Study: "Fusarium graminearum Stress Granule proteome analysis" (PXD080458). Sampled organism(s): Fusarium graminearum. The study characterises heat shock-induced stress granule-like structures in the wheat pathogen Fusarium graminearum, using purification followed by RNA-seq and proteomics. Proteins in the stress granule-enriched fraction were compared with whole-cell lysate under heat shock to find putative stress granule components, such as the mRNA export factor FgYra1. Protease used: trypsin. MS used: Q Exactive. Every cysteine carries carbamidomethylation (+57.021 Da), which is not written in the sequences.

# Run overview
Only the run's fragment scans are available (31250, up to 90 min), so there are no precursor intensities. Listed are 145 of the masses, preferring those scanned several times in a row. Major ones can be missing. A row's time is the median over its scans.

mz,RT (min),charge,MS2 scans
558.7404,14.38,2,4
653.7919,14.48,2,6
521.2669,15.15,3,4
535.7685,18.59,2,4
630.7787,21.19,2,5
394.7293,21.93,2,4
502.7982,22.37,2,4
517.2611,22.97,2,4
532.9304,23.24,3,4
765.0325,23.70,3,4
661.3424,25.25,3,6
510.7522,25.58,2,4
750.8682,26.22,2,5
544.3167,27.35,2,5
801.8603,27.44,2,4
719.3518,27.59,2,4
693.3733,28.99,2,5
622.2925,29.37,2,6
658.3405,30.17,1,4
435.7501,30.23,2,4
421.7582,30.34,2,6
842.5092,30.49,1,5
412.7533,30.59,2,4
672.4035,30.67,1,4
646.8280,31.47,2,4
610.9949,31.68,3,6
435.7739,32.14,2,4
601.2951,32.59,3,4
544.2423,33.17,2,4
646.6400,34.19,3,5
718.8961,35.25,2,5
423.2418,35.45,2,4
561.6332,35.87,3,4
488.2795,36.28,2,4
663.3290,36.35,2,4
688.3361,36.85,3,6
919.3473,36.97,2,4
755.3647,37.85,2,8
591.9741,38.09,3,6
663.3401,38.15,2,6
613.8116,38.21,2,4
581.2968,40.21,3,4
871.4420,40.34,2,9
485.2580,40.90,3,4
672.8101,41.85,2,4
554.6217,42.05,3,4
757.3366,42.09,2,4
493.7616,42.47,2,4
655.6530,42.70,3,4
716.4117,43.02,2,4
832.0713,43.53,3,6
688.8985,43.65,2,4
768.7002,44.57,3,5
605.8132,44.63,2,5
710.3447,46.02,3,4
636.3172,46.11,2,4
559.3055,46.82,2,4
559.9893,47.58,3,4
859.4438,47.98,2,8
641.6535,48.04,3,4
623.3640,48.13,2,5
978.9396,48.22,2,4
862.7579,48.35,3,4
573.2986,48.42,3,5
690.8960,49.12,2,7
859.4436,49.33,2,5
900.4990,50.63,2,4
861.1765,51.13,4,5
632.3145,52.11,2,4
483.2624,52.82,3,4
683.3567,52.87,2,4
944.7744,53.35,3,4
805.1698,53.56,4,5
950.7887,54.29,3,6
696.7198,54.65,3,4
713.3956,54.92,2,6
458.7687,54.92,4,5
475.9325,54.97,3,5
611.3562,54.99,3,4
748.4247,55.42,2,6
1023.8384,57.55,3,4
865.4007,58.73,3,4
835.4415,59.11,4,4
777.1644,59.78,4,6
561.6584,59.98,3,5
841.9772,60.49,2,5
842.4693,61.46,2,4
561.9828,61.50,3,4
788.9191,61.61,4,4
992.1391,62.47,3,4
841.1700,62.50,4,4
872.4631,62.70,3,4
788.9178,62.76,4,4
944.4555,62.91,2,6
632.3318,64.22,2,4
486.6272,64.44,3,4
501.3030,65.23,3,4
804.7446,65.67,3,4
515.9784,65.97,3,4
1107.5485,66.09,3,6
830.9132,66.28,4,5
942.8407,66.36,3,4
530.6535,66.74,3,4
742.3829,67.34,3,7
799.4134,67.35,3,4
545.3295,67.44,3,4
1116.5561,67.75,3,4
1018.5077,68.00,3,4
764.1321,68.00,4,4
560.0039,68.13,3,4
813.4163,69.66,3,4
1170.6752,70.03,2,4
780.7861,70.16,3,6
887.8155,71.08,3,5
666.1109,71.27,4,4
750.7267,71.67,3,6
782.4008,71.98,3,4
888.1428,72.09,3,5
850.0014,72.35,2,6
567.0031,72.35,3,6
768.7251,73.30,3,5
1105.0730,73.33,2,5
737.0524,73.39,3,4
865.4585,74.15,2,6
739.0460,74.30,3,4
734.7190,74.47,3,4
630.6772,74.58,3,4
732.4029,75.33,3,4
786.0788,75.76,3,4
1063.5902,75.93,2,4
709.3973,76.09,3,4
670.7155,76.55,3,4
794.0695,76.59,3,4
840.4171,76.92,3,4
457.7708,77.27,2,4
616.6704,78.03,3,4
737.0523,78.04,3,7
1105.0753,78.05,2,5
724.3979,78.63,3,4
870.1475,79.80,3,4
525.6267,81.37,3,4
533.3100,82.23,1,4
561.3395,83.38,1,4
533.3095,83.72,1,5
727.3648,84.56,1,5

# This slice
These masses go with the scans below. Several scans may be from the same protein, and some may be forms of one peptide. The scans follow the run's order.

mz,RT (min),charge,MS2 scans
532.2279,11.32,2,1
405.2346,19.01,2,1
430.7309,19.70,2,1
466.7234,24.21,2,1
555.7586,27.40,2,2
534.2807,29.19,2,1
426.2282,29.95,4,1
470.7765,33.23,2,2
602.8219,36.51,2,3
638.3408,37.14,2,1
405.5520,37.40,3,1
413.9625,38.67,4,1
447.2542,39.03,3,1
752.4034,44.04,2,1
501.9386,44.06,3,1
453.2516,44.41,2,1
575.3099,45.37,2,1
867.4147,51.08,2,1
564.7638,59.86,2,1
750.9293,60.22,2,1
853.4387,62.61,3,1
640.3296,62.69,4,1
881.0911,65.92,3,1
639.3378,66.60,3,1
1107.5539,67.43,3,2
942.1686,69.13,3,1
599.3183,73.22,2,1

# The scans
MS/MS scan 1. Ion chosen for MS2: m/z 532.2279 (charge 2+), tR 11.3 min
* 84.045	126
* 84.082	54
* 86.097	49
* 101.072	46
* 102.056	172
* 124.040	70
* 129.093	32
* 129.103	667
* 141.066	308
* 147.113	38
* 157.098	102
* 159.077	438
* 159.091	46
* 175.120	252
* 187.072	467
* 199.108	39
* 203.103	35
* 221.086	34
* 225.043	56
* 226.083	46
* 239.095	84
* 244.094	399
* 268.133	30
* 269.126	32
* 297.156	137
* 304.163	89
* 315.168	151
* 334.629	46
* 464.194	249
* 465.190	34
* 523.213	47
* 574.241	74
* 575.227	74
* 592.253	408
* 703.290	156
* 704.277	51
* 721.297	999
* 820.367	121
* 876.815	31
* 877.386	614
Assigned peaks: y1 +R at 175.120 | y2 +E at 304.163 | y3 +C at 464.194 | y4 +Q at 592.253 | y5 +E at 721.297 | y6 +V at 820.367 | y7 +G at 877.386 | b2 +GE at 187.072 | b3 +G at 244.094 | y4-H2O at 574.241 | y4-NH3 at 575.227 | y5-H2O at 703.290 | y5-NH3 at 704.277 | b3-H2O at 226.083 | a2 at 159.077 | int. GV-CO at 129.103 | int. GV at 157.098 | immonium E-H2O at 84.045 | immonium Q at 101.072 | immonium E at 102.056
Proposed sequence: GEGVEQCER [0.99]
Source protein: Endoplasmic reticulum-Golgi intermediate compartment protein (FUG_LOCUS431738, A0A2H3FZM7, Gibberella zeae)

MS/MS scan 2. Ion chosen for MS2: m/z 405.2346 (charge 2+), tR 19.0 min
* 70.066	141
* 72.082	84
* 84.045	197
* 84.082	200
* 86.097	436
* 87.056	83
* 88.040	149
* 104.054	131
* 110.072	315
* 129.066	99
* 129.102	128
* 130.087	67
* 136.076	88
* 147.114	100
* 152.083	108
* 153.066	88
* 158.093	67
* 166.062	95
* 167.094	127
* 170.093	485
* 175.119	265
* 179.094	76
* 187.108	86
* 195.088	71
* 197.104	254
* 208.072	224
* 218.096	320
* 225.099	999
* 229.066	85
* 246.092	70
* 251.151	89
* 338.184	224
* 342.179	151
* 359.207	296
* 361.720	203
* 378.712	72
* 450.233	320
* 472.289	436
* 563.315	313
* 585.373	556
Assigned peaks: y1 +R at 175.119 | y3 +PS at 359.207 | y4 +L at 472.289 | y5 +L at 585.373 | y6++ +H at 361.720 | b2 +SH at 225.099 | b3 +L at 338.184 | y1-NH3 at 158.093 | y3-NH3 at 342.179 | a2 at 197.104 | int. HL at 251.151 | immonium P at 70.066 | immonium L/I at 86.097 | immonium H at 110.072
Proposed sequence: SHLLPSR [0.99]
Source protein: 50S ribosomal protein L24 (FUG_LOCUS296852, A0A2H3HD50, Gibberella zeae)

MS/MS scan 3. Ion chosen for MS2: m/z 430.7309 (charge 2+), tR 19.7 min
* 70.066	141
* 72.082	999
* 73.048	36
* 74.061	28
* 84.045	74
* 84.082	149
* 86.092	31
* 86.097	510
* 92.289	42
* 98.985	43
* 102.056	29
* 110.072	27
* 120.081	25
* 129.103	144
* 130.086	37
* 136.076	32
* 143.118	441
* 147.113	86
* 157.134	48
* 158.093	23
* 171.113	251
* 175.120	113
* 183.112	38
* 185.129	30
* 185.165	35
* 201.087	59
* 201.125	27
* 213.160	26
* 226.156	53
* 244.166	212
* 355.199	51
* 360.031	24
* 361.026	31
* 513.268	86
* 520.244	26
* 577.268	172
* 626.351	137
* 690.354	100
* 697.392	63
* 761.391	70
Assigned peaks: y1 +K at 147.113 | y2 +P at 244.166 | y4 +M(+15.99)E at 520.244 | y5 +G at 577.268 | y6 +L at 690.354 | y7 +A at 761.391 | b2 +VA at 171.113 | y1-H2O at 129.103 | y1-NH3 at 130.086 | y2-H2O at 226.156 | y3-H2O at 355.199 | y5-CH4SO at 513.268 | y6-CH4SO at 626.351 | y7-CH4SO at 697.392 | a2 at 143.118 | int. AL-CO at 157.134 | int. AL at 185.129 | immonium P at 70.066 | immonium V at 72.082 | immonium E-H2O at 84.045 | immonium K-NH3 at 84.082 | immonium L/I at 86.097 | immonium E at 102.056
Proposed sequence: VALGM(+15.99)EPK [0.99]
Source protein: 50S ribosomal protein L24 (FUG_LOCUS296852, A0A2H3HD50, Gibberella zeae)

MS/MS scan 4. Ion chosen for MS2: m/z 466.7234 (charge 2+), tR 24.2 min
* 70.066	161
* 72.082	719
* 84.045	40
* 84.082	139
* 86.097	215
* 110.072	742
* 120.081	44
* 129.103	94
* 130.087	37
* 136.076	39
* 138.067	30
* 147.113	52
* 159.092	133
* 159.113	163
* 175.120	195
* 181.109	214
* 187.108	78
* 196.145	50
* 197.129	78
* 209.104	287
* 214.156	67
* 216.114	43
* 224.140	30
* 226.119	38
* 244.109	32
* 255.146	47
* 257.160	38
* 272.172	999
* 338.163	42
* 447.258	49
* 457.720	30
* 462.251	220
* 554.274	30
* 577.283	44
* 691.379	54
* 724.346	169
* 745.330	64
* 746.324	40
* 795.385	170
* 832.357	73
Assigned peaks: y1 +R at 175.120 | y4 +GMV at 462.251 | y5 +D at 577.283 | y6 +F at 724.346 | y7 +A at 795.385 | b2 +HA at 209.104 | y2-NH3 at 257.160 | b3-H2O at 338.163 | a2 at 181.109 | precursor-H2O++ at 457.720 | immonium V at 72.082 | immonium H at 110.072 | immonium F at 120.081
Proposed sequence: HAFDGMVR [0.99]
Source protein: Chromosome 1, complete genome (FG01448.1, A0A098D560, Gibberella zeae)

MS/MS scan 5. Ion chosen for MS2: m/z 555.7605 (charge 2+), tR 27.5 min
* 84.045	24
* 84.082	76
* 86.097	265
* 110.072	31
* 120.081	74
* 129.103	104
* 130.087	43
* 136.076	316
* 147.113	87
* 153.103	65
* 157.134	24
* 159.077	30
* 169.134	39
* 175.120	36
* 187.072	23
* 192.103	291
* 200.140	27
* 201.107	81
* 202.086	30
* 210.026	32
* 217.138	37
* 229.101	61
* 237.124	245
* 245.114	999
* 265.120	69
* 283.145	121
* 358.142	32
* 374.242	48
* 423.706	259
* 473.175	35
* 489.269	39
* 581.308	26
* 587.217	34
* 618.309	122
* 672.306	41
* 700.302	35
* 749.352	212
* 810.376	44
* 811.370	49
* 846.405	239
Assigned peaks: y1 +K at 147.113 | y3 +NL at 374.242 | y4 +D at 489.269 | y5 +E at 618.309 | y6 +M at 749.352 | y7 +P at 846.405 | y7++ at 423.706 | b2 +YT at 265.120 | y1-H2O at 129.103 | y1-NH3 at 130.087 | a2 at 237.124 | int. PM-CO at 201.107 | int. PM at 229.101 | int. PME at 358.142 | int. PMED at 473.175 | int. PMEDN at 587.217 | int. PMEDNL at 700.302 | immonium E-H2O at 84.045 | immonium K-NH3 at 84.082 | immonium L/I at 86.097 | immonium Y at 136.076
Proposed sequence: YTPMEDNLK [0.99]
Source protein: Chromosome 1, complete genome (FG01448.1, A0A098D560, Gibberella zeae)

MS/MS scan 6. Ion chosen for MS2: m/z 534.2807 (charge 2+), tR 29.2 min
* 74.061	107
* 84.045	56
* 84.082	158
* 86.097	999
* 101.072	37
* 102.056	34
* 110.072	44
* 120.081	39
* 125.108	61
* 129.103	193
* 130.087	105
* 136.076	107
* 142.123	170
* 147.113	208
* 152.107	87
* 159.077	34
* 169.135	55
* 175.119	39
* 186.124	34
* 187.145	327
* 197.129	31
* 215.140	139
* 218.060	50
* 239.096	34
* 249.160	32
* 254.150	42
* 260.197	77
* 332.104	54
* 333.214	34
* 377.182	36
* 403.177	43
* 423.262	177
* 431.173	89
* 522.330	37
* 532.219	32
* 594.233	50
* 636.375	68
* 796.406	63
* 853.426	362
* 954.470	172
Assigned peaks: y1 +K at 147.113 | y2 +L at 260.197 | y3 +Y at 423.262 | y4 +V at 522.330 | y5 +N at 636.375 | y6 +C at 796.406 | y7 +G at 853.426 | y8 +T at 954.470 | b2 +LT at 215.140 | y1-H2O at 129.103 | y1-NH3 at 130.087 | b2-H2O at 197.129 | b3-H2O at 254.150 | a2 at 187.145 | int. TG at 159.077 | int. GC at 218.060 | int. GCN at 332.104 | int. NVY at 377.182 | int. GCNV at 431.173 | immonium T at 74.061 | immonium K-NH3 at 84.082 | immonium L/I at 86.097 | immonium Y at 136.076
Proposed sequence: LTGCNVYLK [0.99]
Source protein: L-serine ammonia-lyase (FUG_LOCUS122215, A0A4U9FGL3, Gibberella zeae)

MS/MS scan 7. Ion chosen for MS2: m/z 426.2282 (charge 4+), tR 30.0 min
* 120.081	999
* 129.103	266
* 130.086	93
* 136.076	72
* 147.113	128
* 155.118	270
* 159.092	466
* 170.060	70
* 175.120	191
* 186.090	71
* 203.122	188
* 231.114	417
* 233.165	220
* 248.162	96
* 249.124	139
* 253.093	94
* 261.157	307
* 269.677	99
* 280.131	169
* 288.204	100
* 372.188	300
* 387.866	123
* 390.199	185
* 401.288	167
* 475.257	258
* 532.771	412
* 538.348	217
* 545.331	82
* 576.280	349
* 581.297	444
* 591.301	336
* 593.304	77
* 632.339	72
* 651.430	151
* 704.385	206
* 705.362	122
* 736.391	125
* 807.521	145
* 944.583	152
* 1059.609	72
Assigned peaks: y1 +R at 175.120 | y2 +I at 288.204 | y3 +L at 401.288 | y4 +H at 538.348 | y4++ at 269.677 | y5 +L at 651.430 | y7 +GV at 807.521 | y8 +H at 944.583 | y9 +D at 1059.609 | y13++ at 736.391 | b2 +VM at 231.114 | a2 at 203.122
Proposed sequence: VMSSTHDHGVLHLIR [0.99]
Source protein: Chromosome 1, complete genome (FG01448.1, A0A098D560, Gibberella zeae)

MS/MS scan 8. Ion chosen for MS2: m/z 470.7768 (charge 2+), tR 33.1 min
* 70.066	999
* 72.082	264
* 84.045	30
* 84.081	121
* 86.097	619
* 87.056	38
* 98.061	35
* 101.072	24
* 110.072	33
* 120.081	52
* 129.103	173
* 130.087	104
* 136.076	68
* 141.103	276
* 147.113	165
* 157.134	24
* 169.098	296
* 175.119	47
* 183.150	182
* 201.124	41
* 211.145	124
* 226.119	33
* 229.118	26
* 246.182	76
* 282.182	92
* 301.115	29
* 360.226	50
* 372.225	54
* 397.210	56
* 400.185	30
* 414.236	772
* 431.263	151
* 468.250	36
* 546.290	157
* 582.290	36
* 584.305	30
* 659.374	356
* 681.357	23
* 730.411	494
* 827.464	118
Assigned peaks: y1 +K at 147.113 | y2 +V at 246.182 | y3 +N at 360.226 | y4 +A at 431.263 | y5 +D at 546.290 | y6 +L at 659.374 | y7 +A at 730.411 | y8 +P at 827.464 | y8++ at 414.236 | b2 +LP at 211.145 | b3 +A at 282.182 | y1-H2O at 129.103 | y1-NH3 at 130.087 | a2 at 183.150 | int. PA-CO at 141.103 | int. PA at 169.098 | int. LD-CO at 201.124 | int. LD at 229.118 | int. DAN at 301.115 | int. PALD at 397.210 | int. DANV at 400.185 | int. PALDA at 468.250 | int. PALDAN at 582.290 | immonium P at 70.066 | immonium V at 72.082 | immonium K-NH3 at 84.081 | immonium L/I at 86.097 | immonium N at 87.056
Proposed sequence: LPALDANVK [0.99]
Source protein: 50S ribosomal protein L24 (FUG_LOCUS296852, A0A2H3HD50, Gibberella zeae)

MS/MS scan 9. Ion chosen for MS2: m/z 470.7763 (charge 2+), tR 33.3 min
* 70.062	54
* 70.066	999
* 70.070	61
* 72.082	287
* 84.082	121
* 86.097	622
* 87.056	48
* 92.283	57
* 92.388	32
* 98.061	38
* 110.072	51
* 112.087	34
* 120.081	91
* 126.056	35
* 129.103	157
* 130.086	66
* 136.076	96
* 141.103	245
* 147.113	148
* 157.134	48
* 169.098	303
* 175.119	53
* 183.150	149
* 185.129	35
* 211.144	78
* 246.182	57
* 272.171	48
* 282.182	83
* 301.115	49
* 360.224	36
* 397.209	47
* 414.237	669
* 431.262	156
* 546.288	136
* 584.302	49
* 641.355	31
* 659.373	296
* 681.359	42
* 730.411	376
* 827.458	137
Same precursor as scan 8 and at about the same time. Recurring here: scan 8's y2, y3, y4, y5, y6, y7, y8 and y8++.
Assigned peaks: y1 +K at 147.113 | y2 +V at 246.182 | y3 +N at 360.224 | y4 +A at 431.262 | y5 +D at 546.288 | y6 +L at 659.373 | y7 +A at 730.411 | y8 +P at 827.458 | y8++ at 414.237 | b2 +LP at 211.144 | b3 +A at 282.182 | y1-H2O at 129.103 | y1-NH3 at 130.086 | a2 at 183.150 | int. PA-CO at 141.103 | int. AL-CO at 157.134 | int. PA at 169.098 | int. AL at 185.129 | int. DAN at 301.115 | int. PALD at 397.209 | immonium P at 70.066 | immonium V at 72.082 | immonium K-NH3 at 84.082 | immonium L/I at 86.097 | immonium N at 87.056
Proposed sequence: LPALDANVK [0.99]
Source protein: 50S ribosomal protein L24 (FUG_LOCUS296852, A0A2H3HD50, Gibberella zeae)

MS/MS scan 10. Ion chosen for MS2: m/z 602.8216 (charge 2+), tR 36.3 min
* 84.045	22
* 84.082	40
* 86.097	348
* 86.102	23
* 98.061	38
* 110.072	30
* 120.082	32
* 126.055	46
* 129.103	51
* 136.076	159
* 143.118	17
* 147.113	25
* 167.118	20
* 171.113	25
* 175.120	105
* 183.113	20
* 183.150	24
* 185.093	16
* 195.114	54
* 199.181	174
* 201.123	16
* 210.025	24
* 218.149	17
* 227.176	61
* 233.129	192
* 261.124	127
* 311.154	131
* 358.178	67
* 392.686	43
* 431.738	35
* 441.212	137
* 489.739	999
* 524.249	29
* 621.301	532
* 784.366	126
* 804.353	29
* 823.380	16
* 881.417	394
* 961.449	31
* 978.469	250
Assigned peaks: y1 +R at 175.120 | y4 +YGE at 524.249 | y5 +P at 621.301 | y5++ at 311.154 | y6 +Y at 784.366 | y6++ at 392.686 | y7 +P at 881.417 | y7++ at 441.212 | y8 +P at 978.469 | y8++ at 489.739 | b2 +II at 227.176 | y8-NH3 at 961.449 | a2 at 199.181 | int. PP-CO at 167.118 | int. PP at 195.114 | int. PY-CO at 233.129 | int. PY at 261.124 | int. PPY at 358.178 | immonium E-H2O at 84.045 | immonium L/I at 86.097 | immonium Y at 136.076
Proposed sequence: IIPPYPYGER [0.99]
Source protein: 50S ribosomal protein L24 (FUG_LOCUS296852, A0A2H3HD50, Gibberella zeae)

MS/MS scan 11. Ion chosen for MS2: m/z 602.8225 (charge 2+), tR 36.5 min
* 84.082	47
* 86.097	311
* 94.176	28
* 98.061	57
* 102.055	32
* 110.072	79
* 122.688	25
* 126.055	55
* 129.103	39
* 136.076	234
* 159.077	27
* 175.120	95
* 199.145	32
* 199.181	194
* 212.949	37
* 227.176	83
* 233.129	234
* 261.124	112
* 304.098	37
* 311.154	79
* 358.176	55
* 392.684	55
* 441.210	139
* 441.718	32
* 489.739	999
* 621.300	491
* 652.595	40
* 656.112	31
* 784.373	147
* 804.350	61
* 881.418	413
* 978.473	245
Same precursor as scan 10 and at about the same time. Recurring here: scan 10's y1, y5, y5++, y6++, y7, y7++, y8 and y8++.
Assigned peaks: y1 +R at 175.120 | y5 at 621.300 | y5++ at 311.154 | y6++ +Y at 392.684 | y7 +P at 881.418 | y7++ at 441.210 | y8 +P at 978.473 | y8++ at 489.739 | b2 +II at 227.176 | a2 at 199.181 | int. PY-CO at 233.129 | int. PY at 261.124 | int. PPY at 358.176 | immonium L/I at 86.097 | immonium E at 102.055 | immonium Y at 136.076
Proposed sequence: IIPPYPYGER [0.99]
Source protein: 50S ribosomal protein L24 (FUG_LOCUS296852, A0A2H3HD50, Gibberella zeae)

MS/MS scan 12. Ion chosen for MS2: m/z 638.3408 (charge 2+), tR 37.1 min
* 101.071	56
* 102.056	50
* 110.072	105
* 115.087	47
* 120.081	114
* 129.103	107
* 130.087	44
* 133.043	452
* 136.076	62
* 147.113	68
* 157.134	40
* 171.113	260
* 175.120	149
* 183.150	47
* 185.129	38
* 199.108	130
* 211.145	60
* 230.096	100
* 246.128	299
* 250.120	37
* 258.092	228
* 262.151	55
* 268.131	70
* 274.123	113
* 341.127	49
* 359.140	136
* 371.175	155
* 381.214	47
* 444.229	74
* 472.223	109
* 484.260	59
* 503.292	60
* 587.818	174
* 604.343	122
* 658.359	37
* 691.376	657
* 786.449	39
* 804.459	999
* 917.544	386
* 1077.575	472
Assigned peaks: y1 +R at 175.120 | y2 +S at 262.151 | y4 +QL at 503.292 | y5 +T at 604.343 | y6 +S at 691.376 | y7 +I at 804.459 | y8 +I at 917.544 | y9 +C at 1077.575 | y10++ +P at 587.818 | b2 +TP at 199.108 | b3 +C at 359.140 | b4 +I at 472.223 | y7-H2O at 786.449 | b3-H2O at 341.127 | a2 at 171.113 | a4 at 444.229 | int. PC-CO at 230.096 | int. CI-CO at 246.128 | int. PC at 258.092 | int. CI at 274.123 | int. PCI at 371.175 | int. PCII at 484.260 | immonium Q at 101.071 | immonium C(cam) at 133.043
Proposed sequence: TPCIISTQLSR [0.99]
Source protein: L-serine ammonia-lyase (FUG_LOCUS122215, A0A4U9FGL3, Gibberella zeae)

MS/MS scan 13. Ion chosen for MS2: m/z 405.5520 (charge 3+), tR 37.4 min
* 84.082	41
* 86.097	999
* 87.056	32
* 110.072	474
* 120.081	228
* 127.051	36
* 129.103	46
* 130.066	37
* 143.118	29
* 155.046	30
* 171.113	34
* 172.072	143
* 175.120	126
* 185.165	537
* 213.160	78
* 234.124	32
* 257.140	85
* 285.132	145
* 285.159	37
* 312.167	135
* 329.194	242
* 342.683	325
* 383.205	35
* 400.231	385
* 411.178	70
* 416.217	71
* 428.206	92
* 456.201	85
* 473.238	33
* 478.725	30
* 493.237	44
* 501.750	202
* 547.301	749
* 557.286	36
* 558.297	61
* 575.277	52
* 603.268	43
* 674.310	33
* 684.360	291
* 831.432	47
Assigned peaks: y1 +R at 175.120 | y3 +PG at 329.194 | y4 +A at 400.231 | y5 +F at 547.301 | y6 +H at 684.360 | y6++ at 342.683 | y7 +F at 831.432 | y7++ at 416.217 | y8++ +N at 473.238 | y9++ +G at 501.750 | y10++ +I at 558.297 | b2 +VI at 213.160 | y3-NH3 at 312.167 | y4-NH3 at 383.205 | y9-NH3++ at 493.237 | a2 at 185.165 | int. IG-CO at 143.118 | int. IG at 171.113 | int. GN at 172.072 | int. IGN at 285.159 | int. GNFH at 456.201 | immonium L/I at 86.097 | immonium N at 87.056 | immonium H at 110.072 | immonium F at 120.081
Proposed sequence: VIGNFHFAPGR [0.99]
Source protein: Endoplasmic reticulum-Golgi intermediate compartment protein (FUG_LOCUS431738, A0A2H3FZM7, Gibberella zeae)

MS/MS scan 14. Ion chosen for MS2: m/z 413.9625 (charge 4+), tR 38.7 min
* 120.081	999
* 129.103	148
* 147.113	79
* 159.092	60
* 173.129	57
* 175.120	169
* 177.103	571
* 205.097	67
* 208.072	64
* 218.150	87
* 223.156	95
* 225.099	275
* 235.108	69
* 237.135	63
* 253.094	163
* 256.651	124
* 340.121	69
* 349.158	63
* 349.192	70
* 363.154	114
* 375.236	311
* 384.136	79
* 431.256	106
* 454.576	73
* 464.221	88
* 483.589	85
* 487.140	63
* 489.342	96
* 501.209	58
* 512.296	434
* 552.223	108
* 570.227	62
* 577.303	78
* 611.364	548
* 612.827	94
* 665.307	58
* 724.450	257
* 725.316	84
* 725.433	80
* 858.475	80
Assigned peaks: y1 +R at 175.120 | y3 +SL at 375.236 | y4 +H at 512.296 | y4++ at 256.651 | y5 +V at 611.364 | y6 +I at 724.450 | y7++ +H at 431.256 | y10++ +DFT at 612.827 | y11+++ +H at 454.576 | y12+++ +S at 483.589 | b2 +GF at 205.097 | a2 at 177.103 | int. SH at 225.099 | int. FS at 235.108 | int. VH at 237.135 | int. HD at 253.094 | int. HDFT at 501.209 | immonium F at 120.081
Proposed sequence: GFSHDFTHIVHSLR [0.99]
Source protein: Endoplasmic reticulum-Golgi intermediate compartment protein (FUG_LOCUS431738, A0A2H3FZM7, Gibberella zeae)

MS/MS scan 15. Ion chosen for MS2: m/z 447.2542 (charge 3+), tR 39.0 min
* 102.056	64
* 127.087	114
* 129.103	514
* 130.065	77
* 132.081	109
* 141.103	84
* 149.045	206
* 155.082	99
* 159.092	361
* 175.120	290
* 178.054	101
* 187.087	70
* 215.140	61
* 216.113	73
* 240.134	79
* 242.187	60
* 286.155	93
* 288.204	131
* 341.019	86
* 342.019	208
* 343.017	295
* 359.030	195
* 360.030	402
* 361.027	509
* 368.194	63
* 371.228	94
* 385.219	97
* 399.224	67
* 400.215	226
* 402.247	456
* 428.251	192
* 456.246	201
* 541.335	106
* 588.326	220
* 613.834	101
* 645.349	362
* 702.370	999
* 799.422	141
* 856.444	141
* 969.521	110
Assigned peaks: y1 +R at 175.120 | y2 +L at 288.204 | y3 +N at 402.247 | y4 +W at 588.326 | y5 +G at 645.349 | y6 +G at 702.370 | y7 +P at 799.422 | y7++ at 400.215 | y8 +G at 856.444 | y9 +L at 969.521 | y11++ +KE at 613.834 | b2 +IK at 242.187 | b3 +E at 371.228 | b5 +LG at 541.335 | y3-NH3 at 385.219 | y4-NH3++ at 286.155 | int. GP-CO at 127.087 | int. GP at 155.082 | int. KELG at 428.251 | immonium E at 102.056 | immonium W at 159.092
Proposed sequence: IKELGPGGWNLR [0.99]
Source protein: 50S ribosomal protein L24 (FUG_LOCUS296852, A0A2H3HD50, Gibberella zeae)

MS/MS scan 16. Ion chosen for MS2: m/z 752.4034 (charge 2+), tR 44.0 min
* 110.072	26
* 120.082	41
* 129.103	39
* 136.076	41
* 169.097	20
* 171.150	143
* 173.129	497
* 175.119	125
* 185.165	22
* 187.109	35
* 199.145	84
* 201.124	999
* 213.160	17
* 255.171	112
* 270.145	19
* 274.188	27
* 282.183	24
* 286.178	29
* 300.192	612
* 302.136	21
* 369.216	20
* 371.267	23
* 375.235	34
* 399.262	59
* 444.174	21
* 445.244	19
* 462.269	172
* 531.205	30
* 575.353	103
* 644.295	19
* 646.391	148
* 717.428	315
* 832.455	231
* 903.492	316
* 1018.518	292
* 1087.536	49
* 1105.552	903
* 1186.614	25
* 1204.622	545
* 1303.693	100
Assigned peaks: y1 +R at 175.119 | y2 +V at 274.188 | y3 +T at 375.235 | y4 +S at 462.269 | y5 +I at 575.353 | y6 +A at 646.391 | y7 +A at 717.428 | y8 +D at 832.455 | y9 +A at 903.492 | y10 +D at 1018.518 | y11 +S at 1105.552 | y12 +V at 1204.622 | y13 +V at 1303.693 | b2 +SL at 201.124 | b3 +V at 300.192 | b4 +V at 399.262 | y4-NH3 at 445.244 | y11-H2O at 1087.536 | y12-H2O at 1186.614 | b3-H2O at 282.183 | a2 at 173.129 | a4 at 371.267 | int. VS-H2O at 169.097 | int. VV-CO at 171.150 | int. LV-CO at 185.165 | int. VS at 187.109 | int. VV at 199.145 | int. LV at 213.160 | int. VVS at 286.178 | int. VSD at 302.136
Proposed sequence: SLVVSDADAAISTVR [0.99]
Source protein: L-serine ammonia-lyase (FUG_LOCUS122215, A0A4U9FGL3, Gibberella zeae)

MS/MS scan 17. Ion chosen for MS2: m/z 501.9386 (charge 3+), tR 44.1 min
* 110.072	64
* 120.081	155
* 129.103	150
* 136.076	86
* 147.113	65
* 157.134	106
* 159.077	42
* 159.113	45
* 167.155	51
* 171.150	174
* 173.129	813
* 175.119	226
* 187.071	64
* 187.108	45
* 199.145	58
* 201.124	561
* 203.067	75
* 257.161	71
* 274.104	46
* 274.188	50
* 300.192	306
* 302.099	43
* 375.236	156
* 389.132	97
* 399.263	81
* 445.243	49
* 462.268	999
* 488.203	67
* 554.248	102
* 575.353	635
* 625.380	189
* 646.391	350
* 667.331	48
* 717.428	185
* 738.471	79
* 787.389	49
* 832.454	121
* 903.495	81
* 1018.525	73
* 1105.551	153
Same neutral mass as scan 16, at another charge and at about the same time. Recurring here: scan 16's y4, y5, y6, y7, y8, y9, y10 and y11.
Assigned peaks: y1 +R at 175.119 | y2 +V at 274.188 | y3 +T at 375.236 | y4 +S at 462.268 | y5 +I at 575.353 | y6 +A at 646.391 | y7 +A at 717.428 | y8 +D at 832.454 | y9 +A at 903.495 | y10 +D at 1018.525 | y11 +S at 1105.551 | b2 +SL at 201.124 | b3 +V at 300.192 | b4 +V at 399.263 | b8 at 787.389 | y2-NH3 at 257.161 | y4-NH3 at 445.243 | a2 at 173.129 | int. DA-CO at 159.077 | int. VS-CO at 159.113 | int. VV-CO at 171.150 | int. DA at 187.071 | int. VS at 187.108 | int. VV at 199.145 | int. SD at 203.067 | int. SDA at 274.104 | int. DAD at 302.099 | int. SDAD at 389.132
Proposed sequence: SLVVSDADAAISTVR [0.99]
Source protein: L-serine ammonia-lyase (FUG_LOCUS122215, A0A4U9FGL3, Gibberella zeae)

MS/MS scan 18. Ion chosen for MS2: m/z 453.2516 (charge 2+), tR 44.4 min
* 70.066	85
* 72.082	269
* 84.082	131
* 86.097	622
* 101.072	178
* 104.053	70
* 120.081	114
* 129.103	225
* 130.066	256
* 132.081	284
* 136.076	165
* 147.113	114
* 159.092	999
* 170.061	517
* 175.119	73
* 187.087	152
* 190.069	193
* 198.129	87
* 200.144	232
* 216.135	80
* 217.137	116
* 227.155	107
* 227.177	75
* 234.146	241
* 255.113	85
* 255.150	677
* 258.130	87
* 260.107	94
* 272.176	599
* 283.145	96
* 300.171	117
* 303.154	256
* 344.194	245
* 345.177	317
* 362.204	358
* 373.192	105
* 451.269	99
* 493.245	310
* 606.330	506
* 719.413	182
Assigned peaks: y1 +K at 147.113 | y2 +S at 234.146 | y3 +Q at 362.204 | y4 +M at 493.245 | y5 +L at 606.330 | y6 +L at 719.413 | b2 +WL at 300.171 | y1-H2O at 129.103 | y2-H2O at 216.135 | y3-H2O at 344.194 | y3-NH3 at 345.177 | a2 at 272.176 | int. LL at 227.177 | int. MQ at 260.107 | int. LMQ at 373.192 | immonium K-NH3 at 84.082 | immonium L/I at 86.097 | immonium Q at 101.072 | immonium M at 104.053 | immonium W at 159.092
Proposed sequence: WLLMQSK [0.99]
Source protein: 50S ribosomal protein L24 (FUG_LOCUS296852, A0A2H3HD50, Gibberella zeae)

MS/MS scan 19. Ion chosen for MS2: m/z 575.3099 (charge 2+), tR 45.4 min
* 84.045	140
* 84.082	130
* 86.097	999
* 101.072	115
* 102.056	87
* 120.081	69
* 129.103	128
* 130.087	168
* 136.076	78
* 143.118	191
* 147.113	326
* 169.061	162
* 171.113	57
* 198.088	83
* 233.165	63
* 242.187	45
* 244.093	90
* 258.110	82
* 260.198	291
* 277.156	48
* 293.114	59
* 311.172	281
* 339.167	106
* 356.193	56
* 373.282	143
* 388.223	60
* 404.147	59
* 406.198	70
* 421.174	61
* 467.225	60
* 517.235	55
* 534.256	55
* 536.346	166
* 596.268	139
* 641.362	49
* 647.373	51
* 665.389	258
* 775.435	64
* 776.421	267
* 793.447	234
Assigned peaks: y1 +K at 147.113 | y2 +L at 260.198 | y3 +L at 373.282 | y4 +Y at 536.346 | y5 +E at 665.389 | y6 +Q at 793.447 | b3 +EGG at 244.093 | y1-H2O at 129.103 | y1-NH3 at 130.087 | y2-H2O at 242.187 | y5-H2O at 647.373 | y6-H2O at 775.435 | y6-NH3 at 776.421 | y6-H2O++ at 388.223 | b2-H2O at 169.061 | b4-H2O at 339.167 | b5-H2O at 467.225 | b6-H2O at 596.268 | a1 at 102.056 | int. GL-CO at 143.118 | int. GL at 171.113 | int. QE at 258.110 | int. YL at 277.156 | int. EY at 293.114 | int. GGLQ at 356.193 | int. EYL at 406.198 | int. QEY at 421.174 | int. LQEY at 534.256 | immonium E-H2O at 84.045 | immonium K-NH3 at 84.082 | immonium L/I at 86.097 | immonium Q at 101.072 | immonium Y at 136.076
Proposed sequence: EGGLQEYLLK [0.99]
Source protein: 50S ribosomal protein L24 (FUG_LOCUS296852, A0A2H3HD50, Gibberella zeae)

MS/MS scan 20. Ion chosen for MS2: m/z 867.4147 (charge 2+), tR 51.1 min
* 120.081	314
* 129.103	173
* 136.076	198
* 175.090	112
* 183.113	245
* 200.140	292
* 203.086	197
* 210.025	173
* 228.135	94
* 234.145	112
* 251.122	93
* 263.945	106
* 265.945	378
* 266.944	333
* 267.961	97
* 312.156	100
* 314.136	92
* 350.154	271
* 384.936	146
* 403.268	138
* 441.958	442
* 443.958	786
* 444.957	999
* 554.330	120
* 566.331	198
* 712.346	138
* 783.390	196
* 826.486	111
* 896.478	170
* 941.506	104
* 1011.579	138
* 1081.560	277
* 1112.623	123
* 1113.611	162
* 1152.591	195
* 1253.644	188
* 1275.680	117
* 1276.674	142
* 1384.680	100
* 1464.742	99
Assigned peaks: y2 +SK at 234.145 | y6 at 712.346 | y7 +A at 783.390 | y8 +L at 896.478 | y10 +GQ at 1081.560 | y11 +A at 1152.591 | y12 +T at 1253.644 | y13 +M at 1384.680 | b2 +AM at 203.086 | b3 +F at 350.154 | y1-H2O at 129.103 | a2 at 175.090 | immonium F at 120.081 | immonium Y at 136.076
Proposed sequence: AMFMTAGQLASYDISK [0.99]
Source protein: Chromosome 1, complete genome (FG01448.1, A0A098D560, Gibberella zeae)

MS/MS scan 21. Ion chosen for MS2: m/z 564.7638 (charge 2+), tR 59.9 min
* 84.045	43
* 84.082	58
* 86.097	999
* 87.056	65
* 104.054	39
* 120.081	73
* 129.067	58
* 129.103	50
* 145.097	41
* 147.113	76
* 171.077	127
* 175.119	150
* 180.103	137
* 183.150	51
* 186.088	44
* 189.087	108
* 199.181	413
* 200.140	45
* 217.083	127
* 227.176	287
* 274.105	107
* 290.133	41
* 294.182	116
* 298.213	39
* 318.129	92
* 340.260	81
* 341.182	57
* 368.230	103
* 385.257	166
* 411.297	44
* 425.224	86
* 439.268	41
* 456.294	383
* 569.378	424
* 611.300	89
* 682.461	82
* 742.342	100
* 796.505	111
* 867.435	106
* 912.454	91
Assigned peaks: y1 +K at 147.113 | y2 +F at 294.182 | y3 +M at 425.224 | y4 +W at 611.300 | y5 +M at 742.342 | y7 +GL at 912.454 | b2 +TD at 217.083 | b3 +G at 274.105 | y1-H2O at 129.103 | a2 at 189.087 | immonium K-NH3 at 84.082 | immonium L/I at 86.097 | immonium M at 104.054 | immonium F at 120.081
Proposed sequence: TDGLMWMFK [0.99]
Source protein: Chromosome 1, complete genome (FG01448.1, A0A098D560, Gibberella zeae)
Another precursor seems to contribute: LILLANSTANIIAPIR, 3+, precursor 565.02. Ions: y1 at 175.119 | b2 at 227.176 | b3 at 340.260 | y3 at 385.257 | y4 at 456.294 | y5 at 569.378 | y6 at 682.461 | y7 at 796.505

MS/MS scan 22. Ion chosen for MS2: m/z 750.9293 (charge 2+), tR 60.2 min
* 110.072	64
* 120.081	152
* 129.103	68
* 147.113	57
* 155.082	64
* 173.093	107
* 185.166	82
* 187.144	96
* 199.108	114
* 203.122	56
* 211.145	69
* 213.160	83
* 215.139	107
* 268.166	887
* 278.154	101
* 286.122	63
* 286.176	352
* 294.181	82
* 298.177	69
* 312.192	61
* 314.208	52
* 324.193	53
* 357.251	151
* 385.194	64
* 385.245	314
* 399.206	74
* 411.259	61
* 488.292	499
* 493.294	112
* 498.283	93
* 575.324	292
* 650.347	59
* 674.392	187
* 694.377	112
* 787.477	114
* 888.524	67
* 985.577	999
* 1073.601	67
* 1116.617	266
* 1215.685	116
Assigned peaks: y1 +K at 147.113 | y2 +M at 278.154 | y4 +PL at 488.292 | y5 +S at 575.324 | y6 +V at 674.392 | y7 +I at 787.477 | y8 +T at 888.524 | y9 +P at 985.577 | y9++ at 493.294 | y10 +M at 1116.617 | y11 +V at 1215.685 | b2 +AT at 173.093 | b3 +I at 286.176 | b4 +V at 385.245 | y1-H2O at 129.103 | b2-H2O at 155.082 | b3-H2O at 268.166 | a4 at 357.251 | int. IV-CO at 185.166 | int. TI-CO at 187.144 | int. PT at 199.108 | int. PL at 211.145 | int. IV at 213.160 | int. TI at 215.139 | int. PTI-H2O at 294.181 | int. SPL at 298.177 | int. PTI at 312.192 | int. TIV at 314.208 | int. PTIV at 411.259
Proposed sequence: ATIVMPTIVSPLMK [0.99]
Source protein: L-serine ammonia-lyase (FUG_LOCUS122215, A0A4U9FGL3, Gibberella zeae)

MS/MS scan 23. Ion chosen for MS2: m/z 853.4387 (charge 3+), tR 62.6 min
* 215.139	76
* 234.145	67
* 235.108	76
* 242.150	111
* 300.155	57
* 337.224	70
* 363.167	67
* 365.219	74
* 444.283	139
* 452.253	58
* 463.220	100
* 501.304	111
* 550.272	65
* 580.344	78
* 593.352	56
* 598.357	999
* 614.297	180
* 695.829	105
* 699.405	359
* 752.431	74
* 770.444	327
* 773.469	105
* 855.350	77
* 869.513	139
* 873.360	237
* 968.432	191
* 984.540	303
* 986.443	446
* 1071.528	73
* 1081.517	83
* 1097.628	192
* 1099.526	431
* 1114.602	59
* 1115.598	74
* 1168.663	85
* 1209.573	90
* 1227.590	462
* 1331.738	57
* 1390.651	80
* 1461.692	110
Assigned peaks: y2 +SK at 234.145 | y4 +PL at 444.283 | y5 +G at 501.304 | y6 +P at 598.357 | y7 +T at 699.405 | y8 +A at 770.444 | y9 +V at 869.513 | y10 +D at 984.540 | y11 +L at 1097.628 | y12 +A at 1168.663 | b7 at 873.360 | b8 +I at 986.443 | b9 +I at 1099.526 | b9++ at 550.272 | b10 +Q at 1227.590 | b10++ at 614.297 | b11 +Y at 1390.651 | b11++ at 695.829 | b12 +A at 1461.692 | y5-H2O++ at 242.150 | y6-H2O at 580.344 | y8-H2O at 752.431 | b7-H2O at 855.350 | b8-H2O at 968.432 | b9-H2O at 1081.517 | b10-H2O at 1209.573 | a2 at 215.139 | a9 at 1071.528 | int. YA at 235.108 | int. ALD at 300.155 | int. QYA at 363.167 | int. PGPL at 365.219 | int. PGPLS at 452.253 | int. YALD at 463.220
Proposed sequence: EIEDRDDIIQYALDVATPGPLSK [0.99]
Source protein: 50S ribosomal protein L24 (FUG_LOCUS296852, A0A2H3HD50, Gibberella zeae)

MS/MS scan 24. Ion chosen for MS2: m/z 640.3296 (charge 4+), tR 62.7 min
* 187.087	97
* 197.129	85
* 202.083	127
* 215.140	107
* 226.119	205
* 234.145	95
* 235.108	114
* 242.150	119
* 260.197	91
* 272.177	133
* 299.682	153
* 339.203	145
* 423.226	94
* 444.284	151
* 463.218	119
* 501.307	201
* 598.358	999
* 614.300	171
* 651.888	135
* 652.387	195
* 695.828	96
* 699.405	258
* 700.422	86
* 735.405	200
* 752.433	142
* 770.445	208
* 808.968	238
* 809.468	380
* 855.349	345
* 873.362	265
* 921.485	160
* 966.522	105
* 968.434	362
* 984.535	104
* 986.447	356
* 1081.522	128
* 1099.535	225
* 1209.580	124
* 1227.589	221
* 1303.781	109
Same neutral mass as scan 23, in a different charge state and at about the same time. Recurring here: that scan's b11++, y2, y4, y5, y6, y7, y8 and y10.
Assigned peaks: y2 +SK at 234.145 | y4 +PL at 444.284 | y5 +G at 501.307 | y6 +P at 598.358 | y6++ at 299.682 | y7 +T at 699.405 | y8 +A at 770.445 | y10 +DV at 984.535 | b7 at 873.362 | b8 +I at 986.447 | b9 +I at 1099.535 | b10 +Q at 1227.589 | b10++ at 614.300 | b11++ +Y at 695.828 | y5-H2O++ at 242.150 | y8-H2O at 752.433 | y10-H2O at 966.522 | b7-H2O at 855.349 | b8-H2O at 968.434 | b9-H2O at 1081.522 | b10-H2O at 1209.580 | a2 at 215.140 | int. YA at 235.108 | int. YALD at 463.218
Proposed sequence: EIEDRDDIIQYALDVATPGPLSK [0.99]
Source protein: 50S ribosomal protein L24 (FUG_LOCUS296852, A0A2H3HD50, Gibberella zeae)

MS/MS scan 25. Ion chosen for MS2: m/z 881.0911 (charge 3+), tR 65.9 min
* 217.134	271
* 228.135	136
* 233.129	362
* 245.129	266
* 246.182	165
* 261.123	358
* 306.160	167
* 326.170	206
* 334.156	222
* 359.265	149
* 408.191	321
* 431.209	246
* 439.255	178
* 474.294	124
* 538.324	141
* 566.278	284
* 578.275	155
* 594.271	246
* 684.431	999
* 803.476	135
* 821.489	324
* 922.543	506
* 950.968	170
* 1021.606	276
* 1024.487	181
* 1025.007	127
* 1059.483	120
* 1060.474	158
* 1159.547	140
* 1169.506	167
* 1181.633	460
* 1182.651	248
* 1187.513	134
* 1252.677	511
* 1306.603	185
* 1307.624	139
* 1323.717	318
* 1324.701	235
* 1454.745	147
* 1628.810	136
Assigned peaks: y2 +VK at 246.182 | y3 +L at 359.265 | y4 +D at 474.294 | y6 +PL at 684.431 | y7 +H at 821.489 | y8 +T at 922.543 | y9 +V at 1021.606 | y10 +C at 1181.633 | y11 +A at 1252.677 | y12 +A at 1323.717 | y13 +M at 1454.745 | y15 +SS at 1628.810 | y19++ at 950.968 | y20++ +F at 1024.487 | b2 +YP at 261.123 | b3 +F at 408.191 | b4 +W at 594.271 | b11 at 1187.513 | y7-H2O at 803.476 | b11-H2O at 1169.506 | a2 at 233.129 | a4 at 566.278 | int. PF-CO at 217.134 | int. PF at 245.129 | int. FW-CO at 306.160 | int. PLD at 326.170 | int. FW at 334.156 | int. PFW at 431.209 | int. PLDL at 439.255 | int. PLDLV at 538.324 | int. PFWF at 578.275
Proposed sequence: YPFWFGGSASSMAACVTHPLDLVK [0.99]
Source protein: Chromosome 1, complete genome (FG01448.1, A0A098D560, Gibberella zeae)

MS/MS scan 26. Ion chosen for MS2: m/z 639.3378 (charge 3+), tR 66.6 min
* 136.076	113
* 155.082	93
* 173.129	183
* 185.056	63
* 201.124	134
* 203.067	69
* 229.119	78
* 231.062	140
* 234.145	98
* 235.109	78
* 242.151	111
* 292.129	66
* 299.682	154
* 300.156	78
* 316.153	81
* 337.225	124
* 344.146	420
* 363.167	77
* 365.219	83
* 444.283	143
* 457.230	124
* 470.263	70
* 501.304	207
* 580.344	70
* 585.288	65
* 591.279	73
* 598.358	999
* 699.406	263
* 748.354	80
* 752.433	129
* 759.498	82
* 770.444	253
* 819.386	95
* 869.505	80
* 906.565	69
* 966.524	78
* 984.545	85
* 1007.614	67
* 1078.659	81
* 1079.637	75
Relative to scan 24, the neutral mass is about 642.30 Da lighter. The peaks in common include scan 24's y2, y4, y5, y6, y6++, y7, y8 and y10. Moved by the same mass: scan 24's b7 to 231.062 (b2 here), b8 to 344.146 (b3 here), b9 to 457.230 (b4 here), b10 to 585.288 (b5 here).
Assigned peaks: y2 +SK at 234.145 | y4 +PL at 444.283 | y5 +G at 501.304 | y6 +P at 598.358 | y6++ at 299.682 | y7 +T at 699.406 | y8 +A at 770.444 | y9 +V at 869.505 | y10 +D at 984.545 | b2 +DD at 231.062 | b3 +I at 344.146 | b4 +I at 457.230 | b5 +Q at 585.288 | b6 +Y at 748.354 | b7 +A at 819.386 | y5-H2O++ at 242.151 | y6-H2O at 580.344 | y8-H2O at 752.433 | y10-H2O at 966.524 | a2 at 203.067 | a3 at 316.153 | int. PG at 155.082 | int. DI at 229.119 | int. YA at 235.109 | int. QY at 292.129 | int. ALD at 300.156 | int. QYA at 363.167 | int. PGPL at 365.219 | int. DIIQ at 470.263 | immonium Y at 136.076
Proposed sequence: DDIIQYALDVATPGPLSK [0.99]
Source protein: 50S ribosomal protein L24 (FUG_LOCUS296852, A0A2H3HD50, Gibberella zeae)
Another precursor seems to contribute: SIATFAITTLLK, 2+, precursor 639.89. Ions: b2 at 201.124 | y7 at 759.498 | y8 at 906.565 | y9 at 1007.614 | y10 at 1078.659

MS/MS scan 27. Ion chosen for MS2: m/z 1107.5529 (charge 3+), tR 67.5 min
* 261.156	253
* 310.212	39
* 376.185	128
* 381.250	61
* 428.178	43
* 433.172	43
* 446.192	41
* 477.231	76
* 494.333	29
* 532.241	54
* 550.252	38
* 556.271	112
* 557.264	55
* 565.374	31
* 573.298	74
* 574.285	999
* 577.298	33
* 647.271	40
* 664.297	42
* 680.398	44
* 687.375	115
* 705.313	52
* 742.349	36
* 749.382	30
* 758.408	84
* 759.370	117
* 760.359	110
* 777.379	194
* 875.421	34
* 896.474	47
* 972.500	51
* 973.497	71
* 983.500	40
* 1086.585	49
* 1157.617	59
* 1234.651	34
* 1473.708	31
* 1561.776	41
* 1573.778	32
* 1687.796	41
Assigned peaks: none
Proposed sequence: unidentified
A peptide near this m/z would explain some peaks: EASYVNIPVIALADTDSPTEYVDVAIPTNNK, 3+, precursor 1107.22. Ions: y2 at 261.156 | b5 at 550.252 | y5 at 573.298 | b6 at 664.297 | b7 at 777.379 | b9 at 973.497 | b10 at 1086.585 | b11 at 1157.617

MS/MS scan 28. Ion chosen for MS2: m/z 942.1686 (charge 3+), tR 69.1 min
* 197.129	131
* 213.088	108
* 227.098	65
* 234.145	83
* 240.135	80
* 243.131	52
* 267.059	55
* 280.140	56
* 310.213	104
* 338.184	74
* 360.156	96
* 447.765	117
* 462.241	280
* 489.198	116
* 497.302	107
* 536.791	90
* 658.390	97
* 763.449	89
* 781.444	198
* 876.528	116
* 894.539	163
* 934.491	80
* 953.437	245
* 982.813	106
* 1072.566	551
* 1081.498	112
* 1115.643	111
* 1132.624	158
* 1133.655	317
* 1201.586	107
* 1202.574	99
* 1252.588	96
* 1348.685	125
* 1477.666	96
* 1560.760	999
Assigned peaks: y6 at 658.390 | y10 at 1072.566 | y10++ at 536.791 | y11 +E at 1201.586 | y12 +F at 1348.685 | y14 +PD at 1560.760 | b7 at 781.444 | b8 +I at 894.539 | b7-H2O at 763.449 | b8-H2O at 876.528 | b11-H2O at 1133.655 | int. PV at 197.129 | int. PD at 213.088 | int. PVL at 310.213 | int. PDF at 360.156 | int. PDFE at 489.198
Proposed sequence: QLETPVLIVGTIPDFEPSTEGEILAR [0.90]
Source protein: C2H2-type domain-containing protein (MDCFG202_LOCUS218600, A0A9N8WP34, Gibberella zeae)

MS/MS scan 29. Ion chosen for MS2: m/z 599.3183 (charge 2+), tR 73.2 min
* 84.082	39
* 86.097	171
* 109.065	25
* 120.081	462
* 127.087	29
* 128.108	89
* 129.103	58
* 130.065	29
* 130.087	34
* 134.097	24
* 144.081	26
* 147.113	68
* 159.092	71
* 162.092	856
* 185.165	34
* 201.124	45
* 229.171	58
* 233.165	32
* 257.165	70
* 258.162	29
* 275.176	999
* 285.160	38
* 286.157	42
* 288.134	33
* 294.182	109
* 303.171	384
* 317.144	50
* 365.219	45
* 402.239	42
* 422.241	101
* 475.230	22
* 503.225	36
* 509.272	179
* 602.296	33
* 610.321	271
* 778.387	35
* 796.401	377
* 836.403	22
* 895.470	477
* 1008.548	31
Assigned peaks: none
Proposed sequence: none found

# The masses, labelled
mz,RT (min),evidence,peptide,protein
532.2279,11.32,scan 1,GEGVEQCER,Endoplasmic reticulum-Golgi intermediate compartment protein (A0A2H3FZM7)
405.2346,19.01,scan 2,SHLLPSR,50S ribosomal protein L24 (A0A2H3HD50)
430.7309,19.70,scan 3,VALGM(+15.99)EPK,50S ribosomal protein L24 (A0A2H3HD50)
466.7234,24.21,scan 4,HAFDGMVR,"Chromosome 1, complete genome (A0A098D560)"
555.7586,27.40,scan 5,YTPMEDNLK,"Chromosome 1, complete genome (A0A098D560)"
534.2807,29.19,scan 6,LTGCNVYLK,L-serine ammonia-lyase (A0A4U9FGL3)
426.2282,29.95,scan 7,VMSSTHDHGVLHLIR,"Chromosome 1, complete genome (A0A098D560)"
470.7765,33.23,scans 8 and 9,LPALDANVK,50S ribosomal protein L24 (A0A2H3HD50)
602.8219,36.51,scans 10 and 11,IIPPYPYGER,50S ribosomal protein L24 (A0A2H3HD50)
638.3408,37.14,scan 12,TPCIISTQLSR,L-serine ammonia-lyase (A0A4U9FGL3)
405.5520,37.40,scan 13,VIGNFHFAPGR,Endoplasmic reticulum-Golgi intermediate compartment protein (A0A2H3FZM7)
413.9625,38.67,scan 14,GFSHDFTHIVHSLR,Endoplasmic reticulum-Golgi intermediate compartment protein (A0A2H3FZM7)
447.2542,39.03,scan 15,IKELGPGGWNLR,50S ribosomal protein L24 (A0A2H3HD50)
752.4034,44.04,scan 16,SLVVSDADAAISTVR,L-serine ammonia-lyase (A0A4U9FGL3)
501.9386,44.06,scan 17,SLVVSDADAAISTVR,L-serine ammonia-lyase (A0A4U9FGL3)
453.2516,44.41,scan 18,WLLMQSK,50S ribosomal protein L24 (A0A2H3HD50)
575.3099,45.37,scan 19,EGGLQEYLLK,50S ribosomal protein L24 (A0A2H3HD50)
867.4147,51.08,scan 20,AMFMTAGQLASYDISK,"Chromosome 1, complete genome (A0A098D560)"
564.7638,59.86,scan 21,TDGLMWMFK,"Chromosome 1, complete genome (A0A098D560)"
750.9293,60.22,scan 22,ATIVMPTIVSPLMK,L-serine ammonia-lyase (A0A4U9FGL3)
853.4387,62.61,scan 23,EIEDRDDIIQYALDVATPGPLSK,50S ribosomal protein L24 (A0A2H3HD50)
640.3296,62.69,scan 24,EIEDRDDIIQYALDVATPGPLSK,50S ribosomal protein L24 (A0A2H3HD50)
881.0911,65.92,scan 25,YPFWFGGSASSMAACVTHPLDLVK,"Chromosome 1, complete genome (A0A098D560)"
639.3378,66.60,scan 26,DDIIQYALDVATPGPLSK,50S ribosomal protein L24 (A0A2H3HD50)
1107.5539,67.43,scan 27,unlabelled,-
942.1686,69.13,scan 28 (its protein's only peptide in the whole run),QLETPVLIVGTIPDFEPSTEGEILAR,C2H2-type domain-containing protein (A0A9N8WP34) (rests on one peptide)
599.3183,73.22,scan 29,unlabelled,-

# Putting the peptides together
- Scans 1, 13 and 14: 3 peptides of Endoplasmic reticulum-Golgi intermediate compartment protein (FUG_LOCUS431738, A0A2H3FZM7, Gibberella zeae). These scans cover residues 176-184, 210-220 and 241-254 of its 439 residues.
- Scans 2, 3, 8, 9, 10, 11, 15, 18, 19, 23, 24 and 26: 9 peptides of 50S ribosomal protein L24 (FUG_LOCUS296852, A0A2H3HD50, Gibberella zeae). These scans cover residues 39-55, 100-108, 122-131, 137-155 and 166-196 of its 256 residues.
- Scans 4, 5, 7, 20, 21 and 25: 6 peptides of Chromosome 1, complete genome (FG01448.1, A0A098D560, Gibberella zeae). These scans cover residues 31-54, 177-184, 205-220, 226-234, 261-275 and 280-288 of its 325 residues.
- Scans 6, 12, 16, 17 and 22: 4 peptides of L-serine ammonia-lyase (FUG_LOCUS122215, A0A4U9FGL3, Gibberella zeae). These scans cover residues 144-163, 218-231 and 383-397 of its 470 residues.